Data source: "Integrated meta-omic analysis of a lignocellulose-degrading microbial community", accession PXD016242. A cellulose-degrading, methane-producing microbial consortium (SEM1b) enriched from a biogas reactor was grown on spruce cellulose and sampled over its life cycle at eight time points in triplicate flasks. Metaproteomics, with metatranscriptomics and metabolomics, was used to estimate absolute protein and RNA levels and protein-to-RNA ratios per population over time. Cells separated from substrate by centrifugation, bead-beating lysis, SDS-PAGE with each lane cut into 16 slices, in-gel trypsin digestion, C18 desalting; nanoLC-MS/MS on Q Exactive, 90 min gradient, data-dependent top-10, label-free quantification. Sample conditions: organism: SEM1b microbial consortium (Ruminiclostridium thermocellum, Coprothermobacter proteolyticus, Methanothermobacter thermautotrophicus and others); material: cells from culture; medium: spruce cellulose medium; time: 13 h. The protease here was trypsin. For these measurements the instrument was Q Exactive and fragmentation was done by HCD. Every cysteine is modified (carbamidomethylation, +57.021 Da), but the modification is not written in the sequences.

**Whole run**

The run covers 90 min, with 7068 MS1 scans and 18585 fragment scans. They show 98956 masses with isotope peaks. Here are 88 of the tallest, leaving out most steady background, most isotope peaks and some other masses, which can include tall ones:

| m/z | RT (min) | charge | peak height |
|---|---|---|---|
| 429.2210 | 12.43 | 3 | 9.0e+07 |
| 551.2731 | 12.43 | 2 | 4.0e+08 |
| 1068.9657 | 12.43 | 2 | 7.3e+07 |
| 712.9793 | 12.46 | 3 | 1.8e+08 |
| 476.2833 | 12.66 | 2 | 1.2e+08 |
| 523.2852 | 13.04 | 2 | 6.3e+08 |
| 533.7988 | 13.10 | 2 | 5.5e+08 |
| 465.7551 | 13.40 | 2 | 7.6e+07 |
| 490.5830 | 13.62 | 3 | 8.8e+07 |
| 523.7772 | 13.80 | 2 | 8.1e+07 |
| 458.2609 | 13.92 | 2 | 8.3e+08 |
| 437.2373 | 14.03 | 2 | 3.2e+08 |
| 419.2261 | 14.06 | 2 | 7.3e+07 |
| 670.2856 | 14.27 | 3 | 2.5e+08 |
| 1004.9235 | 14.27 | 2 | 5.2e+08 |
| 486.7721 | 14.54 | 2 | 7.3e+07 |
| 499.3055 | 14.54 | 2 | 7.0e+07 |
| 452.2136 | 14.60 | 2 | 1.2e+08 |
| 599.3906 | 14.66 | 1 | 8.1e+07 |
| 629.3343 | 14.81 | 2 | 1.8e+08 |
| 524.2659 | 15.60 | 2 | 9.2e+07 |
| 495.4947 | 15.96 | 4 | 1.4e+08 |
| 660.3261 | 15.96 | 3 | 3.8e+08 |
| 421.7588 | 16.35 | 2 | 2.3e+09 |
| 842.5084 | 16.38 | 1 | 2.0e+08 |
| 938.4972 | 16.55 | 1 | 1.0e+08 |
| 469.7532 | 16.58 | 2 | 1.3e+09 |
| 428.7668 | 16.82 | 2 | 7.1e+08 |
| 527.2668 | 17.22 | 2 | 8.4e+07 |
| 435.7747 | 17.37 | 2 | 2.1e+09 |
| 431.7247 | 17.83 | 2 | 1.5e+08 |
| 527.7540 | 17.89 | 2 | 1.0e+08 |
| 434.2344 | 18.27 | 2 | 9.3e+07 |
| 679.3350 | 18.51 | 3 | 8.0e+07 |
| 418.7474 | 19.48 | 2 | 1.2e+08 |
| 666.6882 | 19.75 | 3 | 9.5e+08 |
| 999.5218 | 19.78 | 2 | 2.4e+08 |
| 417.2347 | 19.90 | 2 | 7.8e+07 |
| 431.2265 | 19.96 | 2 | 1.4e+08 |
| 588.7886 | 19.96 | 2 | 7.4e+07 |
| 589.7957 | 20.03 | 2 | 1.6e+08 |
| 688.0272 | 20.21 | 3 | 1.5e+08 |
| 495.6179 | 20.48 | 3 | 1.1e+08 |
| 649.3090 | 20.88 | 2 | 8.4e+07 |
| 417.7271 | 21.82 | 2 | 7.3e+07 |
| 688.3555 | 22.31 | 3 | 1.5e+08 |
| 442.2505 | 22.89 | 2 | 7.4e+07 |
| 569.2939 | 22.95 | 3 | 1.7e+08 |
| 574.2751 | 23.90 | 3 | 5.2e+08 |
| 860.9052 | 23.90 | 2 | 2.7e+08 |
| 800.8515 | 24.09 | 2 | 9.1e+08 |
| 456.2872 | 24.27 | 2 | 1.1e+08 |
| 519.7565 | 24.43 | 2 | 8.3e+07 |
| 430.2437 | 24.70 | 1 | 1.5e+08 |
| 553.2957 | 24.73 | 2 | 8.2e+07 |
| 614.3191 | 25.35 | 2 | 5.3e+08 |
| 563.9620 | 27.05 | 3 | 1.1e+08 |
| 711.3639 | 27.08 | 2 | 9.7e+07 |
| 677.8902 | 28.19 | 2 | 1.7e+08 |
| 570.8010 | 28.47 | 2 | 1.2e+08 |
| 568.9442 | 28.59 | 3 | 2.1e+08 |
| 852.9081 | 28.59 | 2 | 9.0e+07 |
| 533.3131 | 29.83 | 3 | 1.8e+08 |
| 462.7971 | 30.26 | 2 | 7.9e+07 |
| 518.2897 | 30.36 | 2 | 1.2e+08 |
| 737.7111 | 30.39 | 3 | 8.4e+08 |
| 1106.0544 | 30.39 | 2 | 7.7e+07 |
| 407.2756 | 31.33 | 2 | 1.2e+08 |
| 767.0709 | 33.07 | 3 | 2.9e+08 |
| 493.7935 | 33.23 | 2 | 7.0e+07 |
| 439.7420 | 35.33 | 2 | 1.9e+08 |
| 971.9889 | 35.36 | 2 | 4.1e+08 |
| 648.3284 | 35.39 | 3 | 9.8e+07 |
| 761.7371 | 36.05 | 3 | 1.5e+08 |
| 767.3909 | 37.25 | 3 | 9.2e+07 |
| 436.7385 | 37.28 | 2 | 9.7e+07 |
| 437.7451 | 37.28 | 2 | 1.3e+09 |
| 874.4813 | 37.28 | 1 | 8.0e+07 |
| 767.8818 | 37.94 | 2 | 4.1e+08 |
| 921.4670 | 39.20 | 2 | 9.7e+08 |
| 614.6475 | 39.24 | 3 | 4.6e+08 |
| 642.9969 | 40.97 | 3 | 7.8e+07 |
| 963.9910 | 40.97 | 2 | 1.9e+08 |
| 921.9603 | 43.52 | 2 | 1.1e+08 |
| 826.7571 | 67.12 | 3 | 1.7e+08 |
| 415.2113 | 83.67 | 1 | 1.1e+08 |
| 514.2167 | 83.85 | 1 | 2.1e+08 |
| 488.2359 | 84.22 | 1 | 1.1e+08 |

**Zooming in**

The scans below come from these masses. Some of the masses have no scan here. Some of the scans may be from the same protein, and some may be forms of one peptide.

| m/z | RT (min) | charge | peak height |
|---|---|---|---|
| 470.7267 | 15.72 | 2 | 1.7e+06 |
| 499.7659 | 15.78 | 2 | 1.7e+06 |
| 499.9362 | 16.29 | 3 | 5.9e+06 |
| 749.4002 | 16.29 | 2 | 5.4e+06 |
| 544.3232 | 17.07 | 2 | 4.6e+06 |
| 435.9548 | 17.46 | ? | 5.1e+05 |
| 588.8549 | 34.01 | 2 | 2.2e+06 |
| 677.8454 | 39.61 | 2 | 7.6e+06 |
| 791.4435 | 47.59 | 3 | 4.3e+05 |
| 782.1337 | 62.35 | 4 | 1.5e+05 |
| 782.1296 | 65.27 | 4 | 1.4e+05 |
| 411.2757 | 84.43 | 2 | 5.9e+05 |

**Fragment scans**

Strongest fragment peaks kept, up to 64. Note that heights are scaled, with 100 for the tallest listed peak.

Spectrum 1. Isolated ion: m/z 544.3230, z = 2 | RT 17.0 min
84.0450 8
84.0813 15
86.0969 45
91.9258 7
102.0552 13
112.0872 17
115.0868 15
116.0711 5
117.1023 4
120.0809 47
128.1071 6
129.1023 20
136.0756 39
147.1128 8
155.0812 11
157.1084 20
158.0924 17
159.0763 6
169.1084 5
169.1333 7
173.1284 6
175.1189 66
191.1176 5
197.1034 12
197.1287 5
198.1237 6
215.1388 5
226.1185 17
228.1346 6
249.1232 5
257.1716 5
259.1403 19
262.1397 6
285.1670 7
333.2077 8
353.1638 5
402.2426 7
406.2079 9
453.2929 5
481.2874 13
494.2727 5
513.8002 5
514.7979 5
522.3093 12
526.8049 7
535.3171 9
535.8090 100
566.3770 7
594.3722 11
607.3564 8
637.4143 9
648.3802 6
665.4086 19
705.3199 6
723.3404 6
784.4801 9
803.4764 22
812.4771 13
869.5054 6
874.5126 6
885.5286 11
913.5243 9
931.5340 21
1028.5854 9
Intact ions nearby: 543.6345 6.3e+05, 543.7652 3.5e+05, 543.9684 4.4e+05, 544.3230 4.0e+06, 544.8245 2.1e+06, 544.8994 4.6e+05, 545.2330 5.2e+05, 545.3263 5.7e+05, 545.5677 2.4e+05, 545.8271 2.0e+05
Proposed peptides:
* RGAPVLAFTR (confident)
From: Pyruvate/ketoisovalerate oxidoreductase, gamma subunit (Cthe_2794, A3DJ64, Acetivibrio thermocellus)
Explained peaks: 175.12 y1 +R; 494.27 y4 +AFT; 607.36 y5 +L; 803.48 y7 +PV; 402.24 y7++; 874.51 y8 +A; 931.53 y9 +G; 285.17 b3 +RGA; 481.29 b5 +PV; 594.37 b6 +L; 665.41 b7 +A; 333.21 b7++; 812.48 b8 +F; 913.52 b9 +T; 157.11 y1-H2O; 158.09 y1-NH3; 259.14 y2-NH3; 406.21 y3-NH3; 197.10 b2-NH3; 648.38 b7-NH3; 257.17 a3; 453.29 a5; 566.38 a6; 637.41 a7; 784.48 a8; 885.53 a9; 535.32 parent-H2O++; 535.81 parent-NH3++; 169.13 internal PV-CO; 197.13 internal PV; 226.12 internal GAP; 249.12 internal FT; 86.10 immonium L/I; 112.09 immonium R-NH3; 120.08 immonium F

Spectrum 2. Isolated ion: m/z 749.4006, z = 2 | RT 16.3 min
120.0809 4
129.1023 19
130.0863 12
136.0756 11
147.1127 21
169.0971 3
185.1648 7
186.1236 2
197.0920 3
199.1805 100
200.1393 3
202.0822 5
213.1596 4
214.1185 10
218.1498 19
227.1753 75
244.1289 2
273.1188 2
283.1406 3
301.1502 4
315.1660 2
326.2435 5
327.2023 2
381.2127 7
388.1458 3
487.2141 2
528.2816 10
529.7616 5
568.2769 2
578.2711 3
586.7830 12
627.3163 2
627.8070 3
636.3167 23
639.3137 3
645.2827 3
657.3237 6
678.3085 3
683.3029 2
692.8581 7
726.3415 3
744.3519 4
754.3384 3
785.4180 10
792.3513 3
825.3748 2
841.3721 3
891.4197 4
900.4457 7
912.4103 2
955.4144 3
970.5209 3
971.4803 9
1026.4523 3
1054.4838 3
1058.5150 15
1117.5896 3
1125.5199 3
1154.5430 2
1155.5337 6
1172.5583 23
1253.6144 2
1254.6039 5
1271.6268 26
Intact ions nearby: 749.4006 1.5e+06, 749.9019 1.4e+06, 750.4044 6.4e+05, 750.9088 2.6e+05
Proposed peptides:
* IIVNSADKEFYAK (confident)
From: Pyruvate/ketoisovalerate oxidoreductase, gamma subunit (Cthe_2794, A3DJ64, Acetivibrio thermocellus)
Explained peaks: 147.11 y1 +K; 218.15 y2 +A; 381.21 y3 +Y; 528.28 y4 +F; 657.32 y5 +E; 785.42 y6 +K; 900.45 y7 +D; 971.48 y8 +A; 1058.52 y9 +S; 529.76 y9++; 1172.56 y10 +N; 586.78 y10++; 1271.63 y11 +V; 636.32 y11++; 692.86 y12++ +I; 227.18 b2 +II; 326.24 b3 +V; 970.52 b9; 1117.59 b10 +F; 129.10 y1-H2O; 130.09 y1-NH3; 200.14 y2-H2O; 639.31 y5-H2O; 1154.54 y10-H2O; 1155.53 y10-NH3; 578.27 y10-NH3++; 1253.61 y11-H2O; 1254.60 y11-NH3; 627.32 y11-H2O++; 627.81 y11-NH3++; 199.18 a2; 185.16 internal IV-CO; 186.12 internal VN-CO; 202.08 internal NS; 213.16 internal IV; 214.12 internal VN; 244.13 internal DK; 273.12 internal NSA; 283.14 internal VNS-H2O; 301.15 internal VNS; 315.17 internal ADK; 327.20 internal IVN; 388.15 internal NSAD; 568.28 internal KEFY; 120.08 immonium F; 136.08 immonium Y

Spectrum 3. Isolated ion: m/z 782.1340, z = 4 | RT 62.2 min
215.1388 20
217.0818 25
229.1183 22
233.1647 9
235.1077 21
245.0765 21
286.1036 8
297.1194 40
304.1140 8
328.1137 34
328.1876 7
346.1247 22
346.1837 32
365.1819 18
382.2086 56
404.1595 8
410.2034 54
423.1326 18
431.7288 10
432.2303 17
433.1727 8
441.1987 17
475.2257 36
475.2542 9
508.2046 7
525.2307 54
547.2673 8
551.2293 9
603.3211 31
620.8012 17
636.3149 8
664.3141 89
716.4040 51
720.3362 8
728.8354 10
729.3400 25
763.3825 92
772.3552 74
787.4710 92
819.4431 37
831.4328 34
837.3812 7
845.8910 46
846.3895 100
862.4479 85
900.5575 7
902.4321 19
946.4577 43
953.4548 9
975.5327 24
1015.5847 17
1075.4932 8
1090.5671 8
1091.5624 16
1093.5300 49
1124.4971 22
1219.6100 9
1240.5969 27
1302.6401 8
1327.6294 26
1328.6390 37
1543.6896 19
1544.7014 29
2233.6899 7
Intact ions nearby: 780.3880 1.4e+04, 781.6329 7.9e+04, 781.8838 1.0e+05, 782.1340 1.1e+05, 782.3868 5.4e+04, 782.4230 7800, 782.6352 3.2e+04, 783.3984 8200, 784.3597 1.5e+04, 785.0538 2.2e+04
Proposed peptides:
* KCDFIVVLDETLFSESFFDDLKENGR with an M+2 precursor (confident)
From: Pyruvate/ketoisovalerate oxidoreductase, gamma subunit (Cthe_2794, A3DJ64, Acetivibrio thermocellus)
Explained peaks: 346.18 y3 +NGR; 475.23 y4 +E; 603.32 y5 +K; 716.40 y6 +L; 831.43 y7 +D; 946.46 y8 +D; 1093.53 y9 +F; 547.27 y9++; 365.18 y9+++; 1240.60 y10 +F; 620.80 y10++; 1327.63 y11 +S; 728.84 y12++ +E; 1543.69 y13 +S; 772.36 y13++; 845.89 y14++ +F; 902.43 y15++ +L; 404.16 b3 +KCD; 551.23 b4 +F; 664.31 b5 +I; 763.38 b6 +V; 862.45 b7 +V; 431.73 b7++; 975.53 b8 +L; 1090.57 b9 +D; 1219.61 b10 +E; 837.38 y14-NH3++; 1302.64 b11-H2O; 636.31 a5; 215.14 internal TL; 217.08 internal SE; 229.12 internal LD; 235.11 internal FS; 245.08 internal DE; 286.10 internal SES-H2O; 304.11 internal SES; 328.11 internal DET-H2O; 328.19 internal VLD; 346.12 internal DET; 423.13 internal CDF; 475.25 internal DFIV; 432.23 b7++ M+1; 729.34 y12++ M+1; 846.39 y14++ M+1; 1091.56 b9 M+1; 1328.64 y11 M+1; 1544.70 y13 M+1

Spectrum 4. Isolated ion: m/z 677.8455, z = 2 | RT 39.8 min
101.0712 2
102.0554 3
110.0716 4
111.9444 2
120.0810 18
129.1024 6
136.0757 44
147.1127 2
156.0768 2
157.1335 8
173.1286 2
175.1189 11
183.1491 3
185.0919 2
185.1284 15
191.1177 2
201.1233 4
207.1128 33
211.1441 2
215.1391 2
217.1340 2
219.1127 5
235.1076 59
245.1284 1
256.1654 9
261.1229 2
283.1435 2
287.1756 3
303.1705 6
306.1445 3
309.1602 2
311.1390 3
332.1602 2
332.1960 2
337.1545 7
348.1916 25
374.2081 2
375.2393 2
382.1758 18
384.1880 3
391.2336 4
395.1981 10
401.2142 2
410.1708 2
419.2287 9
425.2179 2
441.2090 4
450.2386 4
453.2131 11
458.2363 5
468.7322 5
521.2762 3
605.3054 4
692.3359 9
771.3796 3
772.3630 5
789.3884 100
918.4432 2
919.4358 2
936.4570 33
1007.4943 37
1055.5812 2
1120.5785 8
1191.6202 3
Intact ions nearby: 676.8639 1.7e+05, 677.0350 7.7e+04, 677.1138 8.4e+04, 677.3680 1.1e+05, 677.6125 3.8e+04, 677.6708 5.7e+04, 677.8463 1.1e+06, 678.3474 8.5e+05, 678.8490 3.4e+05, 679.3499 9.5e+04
Proposed peptides:
* YALAFPSFGPER (confident)
From: Pyruvate/ketoisovalerate oxidoreductase, gamma subunit (Cthe_2794, A3DJ64, Acetivibrio thermocellus)
Explained peaks: 175.12 y1 +R; 401.21 y3 +PE; 458.24 y4 +G; 605.31 y5 +F; 692.34 y6 +S; 789.39 y7 +P; 395.20 y7++; 936.46 y8 +F; 468.73 y8++; 1007.49 y9 +A; 1120.58 y10 +L; 1191.62 y11 +A; 235.11 b2 +YA; 348.19 b3 +L; 419.23 b4 +A; 384.19 y3-NH3; 441.21 y4-NH3; 771.38 y7-H2O; 772.36 y7-NH3; 918.44 y8-H2O; 919.44 y8-NH3; 207.11 a2; 391.23 a4; 157.13 internal AL-CO; 185.09 internal PS; 185.13 internal AL; 191.12 internal AF-CO; 217.13 internal FP-CO; 219.11 internal AF; 245.13 internal FP; 256.17 internal ALA; 332.16 internal FPS; 332.20 internal LAF; 102.06 immonium E; 120.08 immonium F; 136.08 immonium Y

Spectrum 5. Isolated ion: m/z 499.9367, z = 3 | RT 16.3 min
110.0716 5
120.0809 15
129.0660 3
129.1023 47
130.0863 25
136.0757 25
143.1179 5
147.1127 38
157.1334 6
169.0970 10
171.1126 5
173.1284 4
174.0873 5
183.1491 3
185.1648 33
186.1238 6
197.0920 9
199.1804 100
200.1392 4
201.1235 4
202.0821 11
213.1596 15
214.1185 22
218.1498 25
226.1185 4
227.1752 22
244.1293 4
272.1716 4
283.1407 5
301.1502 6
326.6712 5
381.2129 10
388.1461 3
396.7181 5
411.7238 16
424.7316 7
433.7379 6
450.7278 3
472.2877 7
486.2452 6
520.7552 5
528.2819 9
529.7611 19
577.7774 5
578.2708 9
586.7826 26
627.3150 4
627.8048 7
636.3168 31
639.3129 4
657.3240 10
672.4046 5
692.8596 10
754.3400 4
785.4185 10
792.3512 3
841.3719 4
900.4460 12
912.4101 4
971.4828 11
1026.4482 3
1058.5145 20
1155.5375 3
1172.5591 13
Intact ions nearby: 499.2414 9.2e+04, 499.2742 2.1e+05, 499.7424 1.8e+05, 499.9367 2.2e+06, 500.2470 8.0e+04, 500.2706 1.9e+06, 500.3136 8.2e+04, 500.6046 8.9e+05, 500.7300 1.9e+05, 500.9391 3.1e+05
Same neutral mass as scan 2, at another charge and at about the same time. Recurring here: that scan's y7, y8, y9, y9++, y10, y10++, y11++ and y12++.
Proposed peptides:
* IIVNSADKEFYAK (confident)
From: Pyruvate/ketoisovalerate oxidoreductase, gamma subunit (Cthe_2794, A3DJ64, Acetivibrio thermocellus)
Explained peaks: 147.11 y1 +K; 218.15 y2 +A; 381.21 y3 +Y; 528.28 y4 +F; 657.32 y5 +E; 785.42 y6 +K; 900.45 y7 +D; 450.73 y7++; 971.48 y8 +A; 486.25 y8++; 1058.51 y9 +S; 529.76 y9++; 1172.56 y10 +N; 586.78 y10++; 636.32 y11++ +V; 692.86 y12++ +I; 227.18 b2 +II; 129.10 y1-H2O; 130.09 y1-NH3; 200.14 y2-H2O; 201.12 y2-NH3; 639.31 y5-H2O; 520.76 y9-H2O++; 1155.54 y10-NH3; 577.78 y10-H2O++; 578.27 y10-NH3++; 627.32 y11-H2O++; 627.80 y11-NH3++; 199.18 a2; 174.09 internal NS-CO; 185.16 internal IV-CO; 186.12 internal VN-CO; 202.08 internal NS; 213.16 internal IV; 214.12 internal VN; 244.13 internal DK; 283.14 internal VNS-H2O; 301.15 internal VNS; 388.15 internal NSAD; 120.08 immonium F; 136.08 immonium Y

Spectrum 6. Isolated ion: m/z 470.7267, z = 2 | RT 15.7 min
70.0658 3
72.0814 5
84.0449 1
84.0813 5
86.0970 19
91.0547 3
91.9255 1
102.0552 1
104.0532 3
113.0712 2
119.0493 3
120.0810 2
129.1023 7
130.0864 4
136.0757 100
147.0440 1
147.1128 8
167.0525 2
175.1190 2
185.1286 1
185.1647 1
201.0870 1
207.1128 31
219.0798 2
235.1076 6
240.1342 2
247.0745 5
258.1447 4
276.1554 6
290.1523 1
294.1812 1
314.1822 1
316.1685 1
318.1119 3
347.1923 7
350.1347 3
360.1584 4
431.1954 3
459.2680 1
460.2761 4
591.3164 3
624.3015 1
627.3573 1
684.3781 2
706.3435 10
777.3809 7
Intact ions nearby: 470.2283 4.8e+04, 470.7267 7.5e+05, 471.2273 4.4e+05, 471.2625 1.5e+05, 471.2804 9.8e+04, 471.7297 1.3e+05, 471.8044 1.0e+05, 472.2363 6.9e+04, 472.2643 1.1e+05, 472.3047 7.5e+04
Proposed peptides:
* YADMLAEK (confident)
From: Flavodoxin domain-containing protein (Cthe_3142, A3DK58, Acetivibrio thermocellus)
Explained peaks: 147.11 y1 +K; 276.16 y2 +E; 347.19 y3 +A; 460.28 y4 +L; 591.32 y5 +M; 706.34 y6 +D; 777.38 y7 +A; 235.11 b2 +YA; 350.13 b3 +D; 129.10 y1-H2O; 130.09 y1-NH3; 258.14 y2-H2O; 207.11 a2; 185.13 internal LA; 201.09 internal AE; 219.08 internal DM-CO; 247.07 internal DM; 316.17 internal MLA; 318.11 internal ADM; 360.16 internal DML; 431.20 internal ADML; 84.04 immonium E-H2O; 84.08 immonium K-NH3; 86.10 immonium L/I; 102.06 immonium E; 104.05 immonium M; 136.08 immonium Y

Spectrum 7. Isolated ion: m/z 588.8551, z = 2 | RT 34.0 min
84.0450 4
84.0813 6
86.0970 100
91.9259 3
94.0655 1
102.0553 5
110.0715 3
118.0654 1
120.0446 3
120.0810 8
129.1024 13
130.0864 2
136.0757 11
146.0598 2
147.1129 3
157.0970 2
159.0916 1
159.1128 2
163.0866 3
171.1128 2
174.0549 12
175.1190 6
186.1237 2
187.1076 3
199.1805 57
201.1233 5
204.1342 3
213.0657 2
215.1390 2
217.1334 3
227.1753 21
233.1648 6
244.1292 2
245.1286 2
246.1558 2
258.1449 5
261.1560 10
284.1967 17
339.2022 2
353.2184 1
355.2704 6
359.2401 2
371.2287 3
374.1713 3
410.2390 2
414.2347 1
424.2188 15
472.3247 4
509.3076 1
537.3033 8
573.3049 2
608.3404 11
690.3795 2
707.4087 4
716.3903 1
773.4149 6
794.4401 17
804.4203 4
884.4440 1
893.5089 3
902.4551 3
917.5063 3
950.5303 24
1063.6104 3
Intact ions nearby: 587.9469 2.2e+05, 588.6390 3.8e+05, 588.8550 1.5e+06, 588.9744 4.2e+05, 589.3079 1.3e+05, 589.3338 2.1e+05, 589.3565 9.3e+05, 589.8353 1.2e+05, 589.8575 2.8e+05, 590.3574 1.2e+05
Proposed peptides:
* LLGVSVALYGGK (confident)
From: Pyruvate/ketoisovalerate oxidoreductase, gamma subunit (Cthe_2794, A3DJ64, Acetivibrio thermocellus)
Explained peaks: 147.11 y1 +K; 204.13 y2 +G; 261.16 y3 +G; 424.22 y4 +Y; 537.30 y5 +L; 608.34 y6 +A; 707.41 y7 +V; 794.44 y8 +S; 893.51 y9 +V; 950.53 y10 +G; 1063.61 y11 +L; 227.18 b2 +LL; 284.20 b3 +G; 129.10 y1-H2O; 130.09 y1-NH3; 186.12 y2-H2O; 187.11 y2-NH3; 244.13 y3-NH3; 690.38 y7-NH3; 199.18 a2; 157.10 internal GV; 171.11 internal LG; 258.14 internal SVA; 371.23 internal SVAL; 84.08 immonium K-NH3; 86.10 immonium L/I; 136.08 immonium Y

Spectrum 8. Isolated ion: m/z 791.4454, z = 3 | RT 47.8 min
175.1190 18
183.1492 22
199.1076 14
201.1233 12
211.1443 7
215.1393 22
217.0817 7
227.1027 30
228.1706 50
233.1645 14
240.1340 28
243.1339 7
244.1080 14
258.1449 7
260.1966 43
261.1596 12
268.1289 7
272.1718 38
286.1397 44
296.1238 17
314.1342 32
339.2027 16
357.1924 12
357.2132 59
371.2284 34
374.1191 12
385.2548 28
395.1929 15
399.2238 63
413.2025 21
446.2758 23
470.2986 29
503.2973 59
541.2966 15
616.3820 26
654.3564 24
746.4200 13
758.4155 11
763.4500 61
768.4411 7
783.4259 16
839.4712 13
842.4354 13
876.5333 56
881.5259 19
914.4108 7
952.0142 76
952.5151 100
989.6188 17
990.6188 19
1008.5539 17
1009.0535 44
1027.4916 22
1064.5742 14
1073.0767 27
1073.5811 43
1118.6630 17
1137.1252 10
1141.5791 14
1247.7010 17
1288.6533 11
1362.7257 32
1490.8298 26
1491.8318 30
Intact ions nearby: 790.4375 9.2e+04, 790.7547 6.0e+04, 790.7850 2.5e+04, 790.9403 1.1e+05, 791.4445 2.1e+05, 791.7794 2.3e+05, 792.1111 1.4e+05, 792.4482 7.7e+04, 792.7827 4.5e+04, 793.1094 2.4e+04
Proposed peptides:
* VKELPESVKDEEIIFLGWLK (confident)
From: Flavodoxin domain-containing protein (Cthe_3142, A3DK58, Acetivibrio thermocellus)
Explained peaks: 260.20 y2 +LK; 446.28 y3 +W; 503.30 y4 +G; 616.38 y5 +L; 763.45 y6 +F; 876.53 y7 +I; 989.62 y8 +I; 1118.66 y9 +E; 1247.70 y10 +E; 1362.73 y11 +D; 1490.83 y12 +K; 952.01 y16++; 1008.55 y17++ +L; 1073.08 y18++ +E; 1137.13 y19++ +K; 758.42 y19+++; 228.17 b2 +VK; 357.21 b3 +E; 470.30 b4 +L; 783.43 b7 +PES; 746.42 y6-NH3; 211.14 b2-NH3; 339.20 b3-H2O; 199.11 internal PE-CO; 215.14 internal EL-CO; 217.08 internal ES; 227.10 internal PE; 233.16 internal IF-CO; 240.13 internal KE-H2O; 243.13 internal EL; 244.11 internal GW; 258.14 internal KE; 261.16 internal IF; 296.12 internal PES-H2O; 314.13 internal PES; 357.19 internal LGW; 371.23 internal KEL; 374.12 internal DEE; 413.20 internal PESV; 541.30 internal PESVK; 952.52 y16++ M+1; 990.62 y8 M+1; 1073.58 y18++ M+1; 1491.83 y12 M+1

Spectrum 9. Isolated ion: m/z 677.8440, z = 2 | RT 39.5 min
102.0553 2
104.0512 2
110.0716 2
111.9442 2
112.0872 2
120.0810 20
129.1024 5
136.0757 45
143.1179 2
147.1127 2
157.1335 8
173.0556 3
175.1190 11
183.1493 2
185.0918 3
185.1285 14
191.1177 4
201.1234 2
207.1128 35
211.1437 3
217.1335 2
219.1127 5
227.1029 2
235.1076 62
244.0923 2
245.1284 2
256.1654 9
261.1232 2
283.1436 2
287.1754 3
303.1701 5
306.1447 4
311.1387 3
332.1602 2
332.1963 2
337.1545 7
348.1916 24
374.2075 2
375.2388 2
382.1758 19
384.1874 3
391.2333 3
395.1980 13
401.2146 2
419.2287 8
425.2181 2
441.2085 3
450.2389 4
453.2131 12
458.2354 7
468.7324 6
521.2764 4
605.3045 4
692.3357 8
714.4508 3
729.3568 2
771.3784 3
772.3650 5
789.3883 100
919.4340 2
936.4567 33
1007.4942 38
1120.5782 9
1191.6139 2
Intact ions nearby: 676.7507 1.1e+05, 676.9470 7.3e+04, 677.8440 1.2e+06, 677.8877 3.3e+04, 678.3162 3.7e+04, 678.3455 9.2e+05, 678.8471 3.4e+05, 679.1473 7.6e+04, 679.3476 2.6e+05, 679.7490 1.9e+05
The same precursor as scan 4 and at about the same time. Shared peaks include that scan's y6, y7, y7++, y8, y8++, y9, y10 and y11.
Proposed peptides:
* YALAFPSFGPER (confident)
From: Pyruvate/ketoisovalerate oxidoreductase, gamma subunit (Cthe_2794, A3DJ64, Acetivibrio thermocellus)
Explained peaks: 175.12 y1 +R; 401.21 y3 +PE; 458.24 y4 +G; 605.30 y5 +F; 692.34 y6 +S; 789.39 y7 +P; 395.20 y7++; 936.46 y8 +F; 468.73 y8++; 1007.49 y9 +A; 1120.58 y10 +L; 1191.61 y11 +A; 235.11 b2 +YA; 348.19 b3 +L; 419.23 b4 +A; 384.19 y3-NH3; 441.21 y4-NH3; 771.38 y7-H2O; 772.37 y7-NH3; 919.43 y8-NH3; 207.11 a2; 391.23 a4; 157.13 internal AL-CO; 185.09 internal PS; 185.13 internal AL; 191.12 internal AF-CO; 217.13 internal FP-CO; 219.11 internal AF; 227.10 internal PE; 245.13 internal FP; 256.17 internal ALA; 332.16 internal FPS; 332.20 internal LAF; 102.06 immonium E; 112.09 immonium R-NH3; 120.08 immonium F; 136.08 immonium Y

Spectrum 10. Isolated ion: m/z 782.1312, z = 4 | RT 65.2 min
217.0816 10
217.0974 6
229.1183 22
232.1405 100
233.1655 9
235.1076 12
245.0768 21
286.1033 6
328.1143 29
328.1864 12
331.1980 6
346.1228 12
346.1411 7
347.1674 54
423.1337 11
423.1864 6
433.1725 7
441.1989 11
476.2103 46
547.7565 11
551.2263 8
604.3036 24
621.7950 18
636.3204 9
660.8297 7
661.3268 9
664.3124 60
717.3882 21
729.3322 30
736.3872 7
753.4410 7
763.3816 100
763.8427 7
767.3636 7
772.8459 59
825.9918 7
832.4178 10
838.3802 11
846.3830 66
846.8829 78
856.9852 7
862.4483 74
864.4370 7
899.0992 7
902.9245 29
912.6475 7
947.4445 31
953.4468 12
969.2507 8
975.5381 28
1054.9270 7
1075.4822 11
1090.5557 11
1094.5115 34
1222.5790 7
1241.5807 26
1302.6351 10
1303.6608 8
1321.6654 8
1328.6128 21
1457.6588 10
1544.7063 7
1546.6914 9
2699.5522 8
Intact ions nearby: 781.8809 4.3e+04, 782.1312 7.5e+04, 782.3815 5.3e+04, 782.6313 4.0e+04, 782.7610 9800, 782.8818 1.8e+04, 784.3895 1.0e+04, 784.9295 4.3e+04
Proposed peptides:
* KCDFIVVLDETLFSESFFDDLKEN[Deamidated]GR with an M+1 precursor (probable)
From: Pyruvate/ketoisovalerate oxidoreductase, gamma subunit (Cthe_2794, A3DJ64, Acetivibrio thermocellus)
Explained peaks: 232.14 y2 +GR; 347.17 y3 +N[Deamidated]; 476.21 y4 +E; 604.30 y5 +K; 717.39 y6 +L; 832.42 y7 +D; 947.44 y8 +D; 1094.51 y9 +F; 547.76 y9++; 1241.58 y10 +F; 1328.61 y11 +S; 1457.66 y12 +E; 729.33 y12++; 772.85 y13++ +S; 846.38 y14++ +F; 902.92 y15++ +L; 953.45 y16++ +T; 1075.48 y18++ +DE; 551.23 b4; 664.31 b5 +I; 763.38 b6 +V; 862.45 b7 +V; 975.54 b8 +L; 1090.56 b9 +D; 660.83 b11++ +ET; 763.84 y13-H2O++; 1222.58 y21-NH3++; 1302.64 b11-H2O; 636.32 a5; 217.08 internal SE; 217.10 internal FS-H2O; 229.12 internal LD; 235.11 internal FS; 245.08 internal DE; 328.11 internal DET-H2O; 328.19 internal VLD; 346.12 internal DET; 423.13 internal CDF; 661.33 b11++ M+1; 846.88 y14++ M+1

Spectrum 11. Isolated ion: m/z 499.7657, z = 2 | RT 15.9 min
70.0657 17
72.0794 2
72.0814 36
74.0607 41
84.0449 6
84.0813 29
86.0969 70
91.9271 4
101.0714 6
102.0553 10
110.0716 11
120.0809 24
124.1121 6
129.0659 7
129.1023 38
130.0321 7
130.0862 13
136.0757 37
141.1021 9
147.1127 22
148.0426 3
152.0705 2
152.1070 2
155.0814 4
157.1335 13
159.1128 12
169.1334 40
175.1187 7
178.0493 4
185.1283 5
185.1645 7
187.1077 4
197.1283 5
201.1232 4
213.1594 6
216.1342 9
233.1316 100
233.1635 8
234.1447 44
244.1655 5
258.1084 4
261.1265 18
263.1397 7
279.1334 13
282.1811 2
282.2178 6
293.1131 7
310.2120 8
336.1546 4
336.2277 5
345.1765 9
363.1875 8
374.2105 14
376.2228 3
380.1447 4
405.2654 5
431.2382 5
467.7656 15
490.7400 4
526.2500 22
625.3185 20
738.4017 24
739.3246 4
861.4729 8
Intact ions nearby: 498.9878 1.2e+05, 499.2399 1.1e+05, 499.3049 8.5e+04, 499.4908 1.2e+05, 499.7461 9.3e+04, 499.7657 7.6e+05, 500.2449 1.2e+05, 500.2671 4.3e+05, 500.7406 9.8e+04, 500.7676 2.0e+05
Proposed peptides:
* M[Oxidation]IIVYESK (confident)
From: Flavodoxin domain-containing protein (Cthe_3142, A3DK58, Acetivibrio thermocellus)
Explained peaks: 147.11 y1 +K; 234.14 y2 +S; 363.19 y3 +E; 526.25 y4 +Y; 625.32 y5 +V; 738.40 y6 +I; 261.13 b2 +M[Oxidation]I; 374.21 b3 +I; 129.10 y1-H2O; 130.09 y1-NH3; 216.13 y2-H2O; 345.18 y3-H2O; 197.13 b2-CH4SO; 310.21 b3-CH4SO; 233.13 a2; 467.77 parent-CH4SO++; 185.16 internal IV-CO; 213.16 internal IV; 263.14 internal VY; 293.11 internal YE; 376.22 internal IVY; 380.14 internal YES; 72.08 immonium V; 84.04 immonium E-H2O; 84.08 immonium K-NH3; 86.10 immonium L/I; 102.06 immonium E; 136.08 immonium Y

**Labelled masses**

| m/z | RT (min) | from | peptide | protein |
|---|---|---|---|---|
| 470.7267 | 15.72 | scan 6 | YADMLAEK | Flavodoxin domain-containing protein (A3DK58) |
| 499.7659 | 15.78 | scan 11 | M[Oxidation]IIVYESK | Flavodoxin domain-containing protein (A3DK58) |
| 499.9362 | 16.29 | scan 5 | IIVNSADKEFYAK | Pyruvate/ketoisovalerate oxidoreductase, gamma subunit (A3DJ64) |
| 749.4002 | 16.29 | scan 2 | IIVNSADKEFYAK | Pyruvate/ketoisovalerate oxidoreductase, gamma subunit (A3DJ64) |
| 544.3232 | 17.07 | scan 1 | RGAPVLAFTR | Pyruvate/ketoisovalerate oxidoreductase, gamma subunit (A3DJ64) |
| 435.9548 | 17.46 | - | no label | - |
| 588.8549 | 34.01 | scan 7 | LLGVSVALYGGK | Pyruvate/ketoisovalerate oxidoreductase, gamma subunit (A3DJ64) |
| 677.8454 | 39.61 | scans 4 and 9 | YALAFPSFGPER | Pyruvate/ketoisovalerate oxidoreductase, gamma subunit (A3DJ64) |
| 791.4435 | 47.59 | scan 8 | VKELPESVKDEEIIFLGWLK | Flavodoxin domain-containing protein (A3DK58) |
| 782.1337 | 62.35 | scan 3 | KCDFIVVLDETLFSESFFDDLKENGR with an M+2 precursor | Pyruvate/ketoisovalerate oxidoreductase, gamma subunit (A3DJ64) |
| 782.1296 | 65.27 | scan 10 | KCDFIVVLDETLFSESFFDDLKEN[Deamidated]GR with an M+1 precursor | Pyruvate/ketoisovalerate oxidoreductase, gamma subunit (A3DJ64) |
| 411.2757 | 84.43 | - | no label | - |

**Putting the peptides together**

- Scans 1, 2, 3, 4, 5, 7, 9 and 10: 5 peptides of Pyruvate/ketoisovalerate oxidoreductase, gamma subunit (Cthe_2794, A3DJ64, Acetivibrio thermocellus). These scans cover residues 20-53 and 67-105 of its 181 residues.
- Scans 6, 8 and 11: 3 peptides of Flavodoxin domain-containing protein (Cthe_3142, A3DK58, Acetivibrio thermocellus). These scans cover residues 1-8, 15-22 and 30-49 of its 162 residues.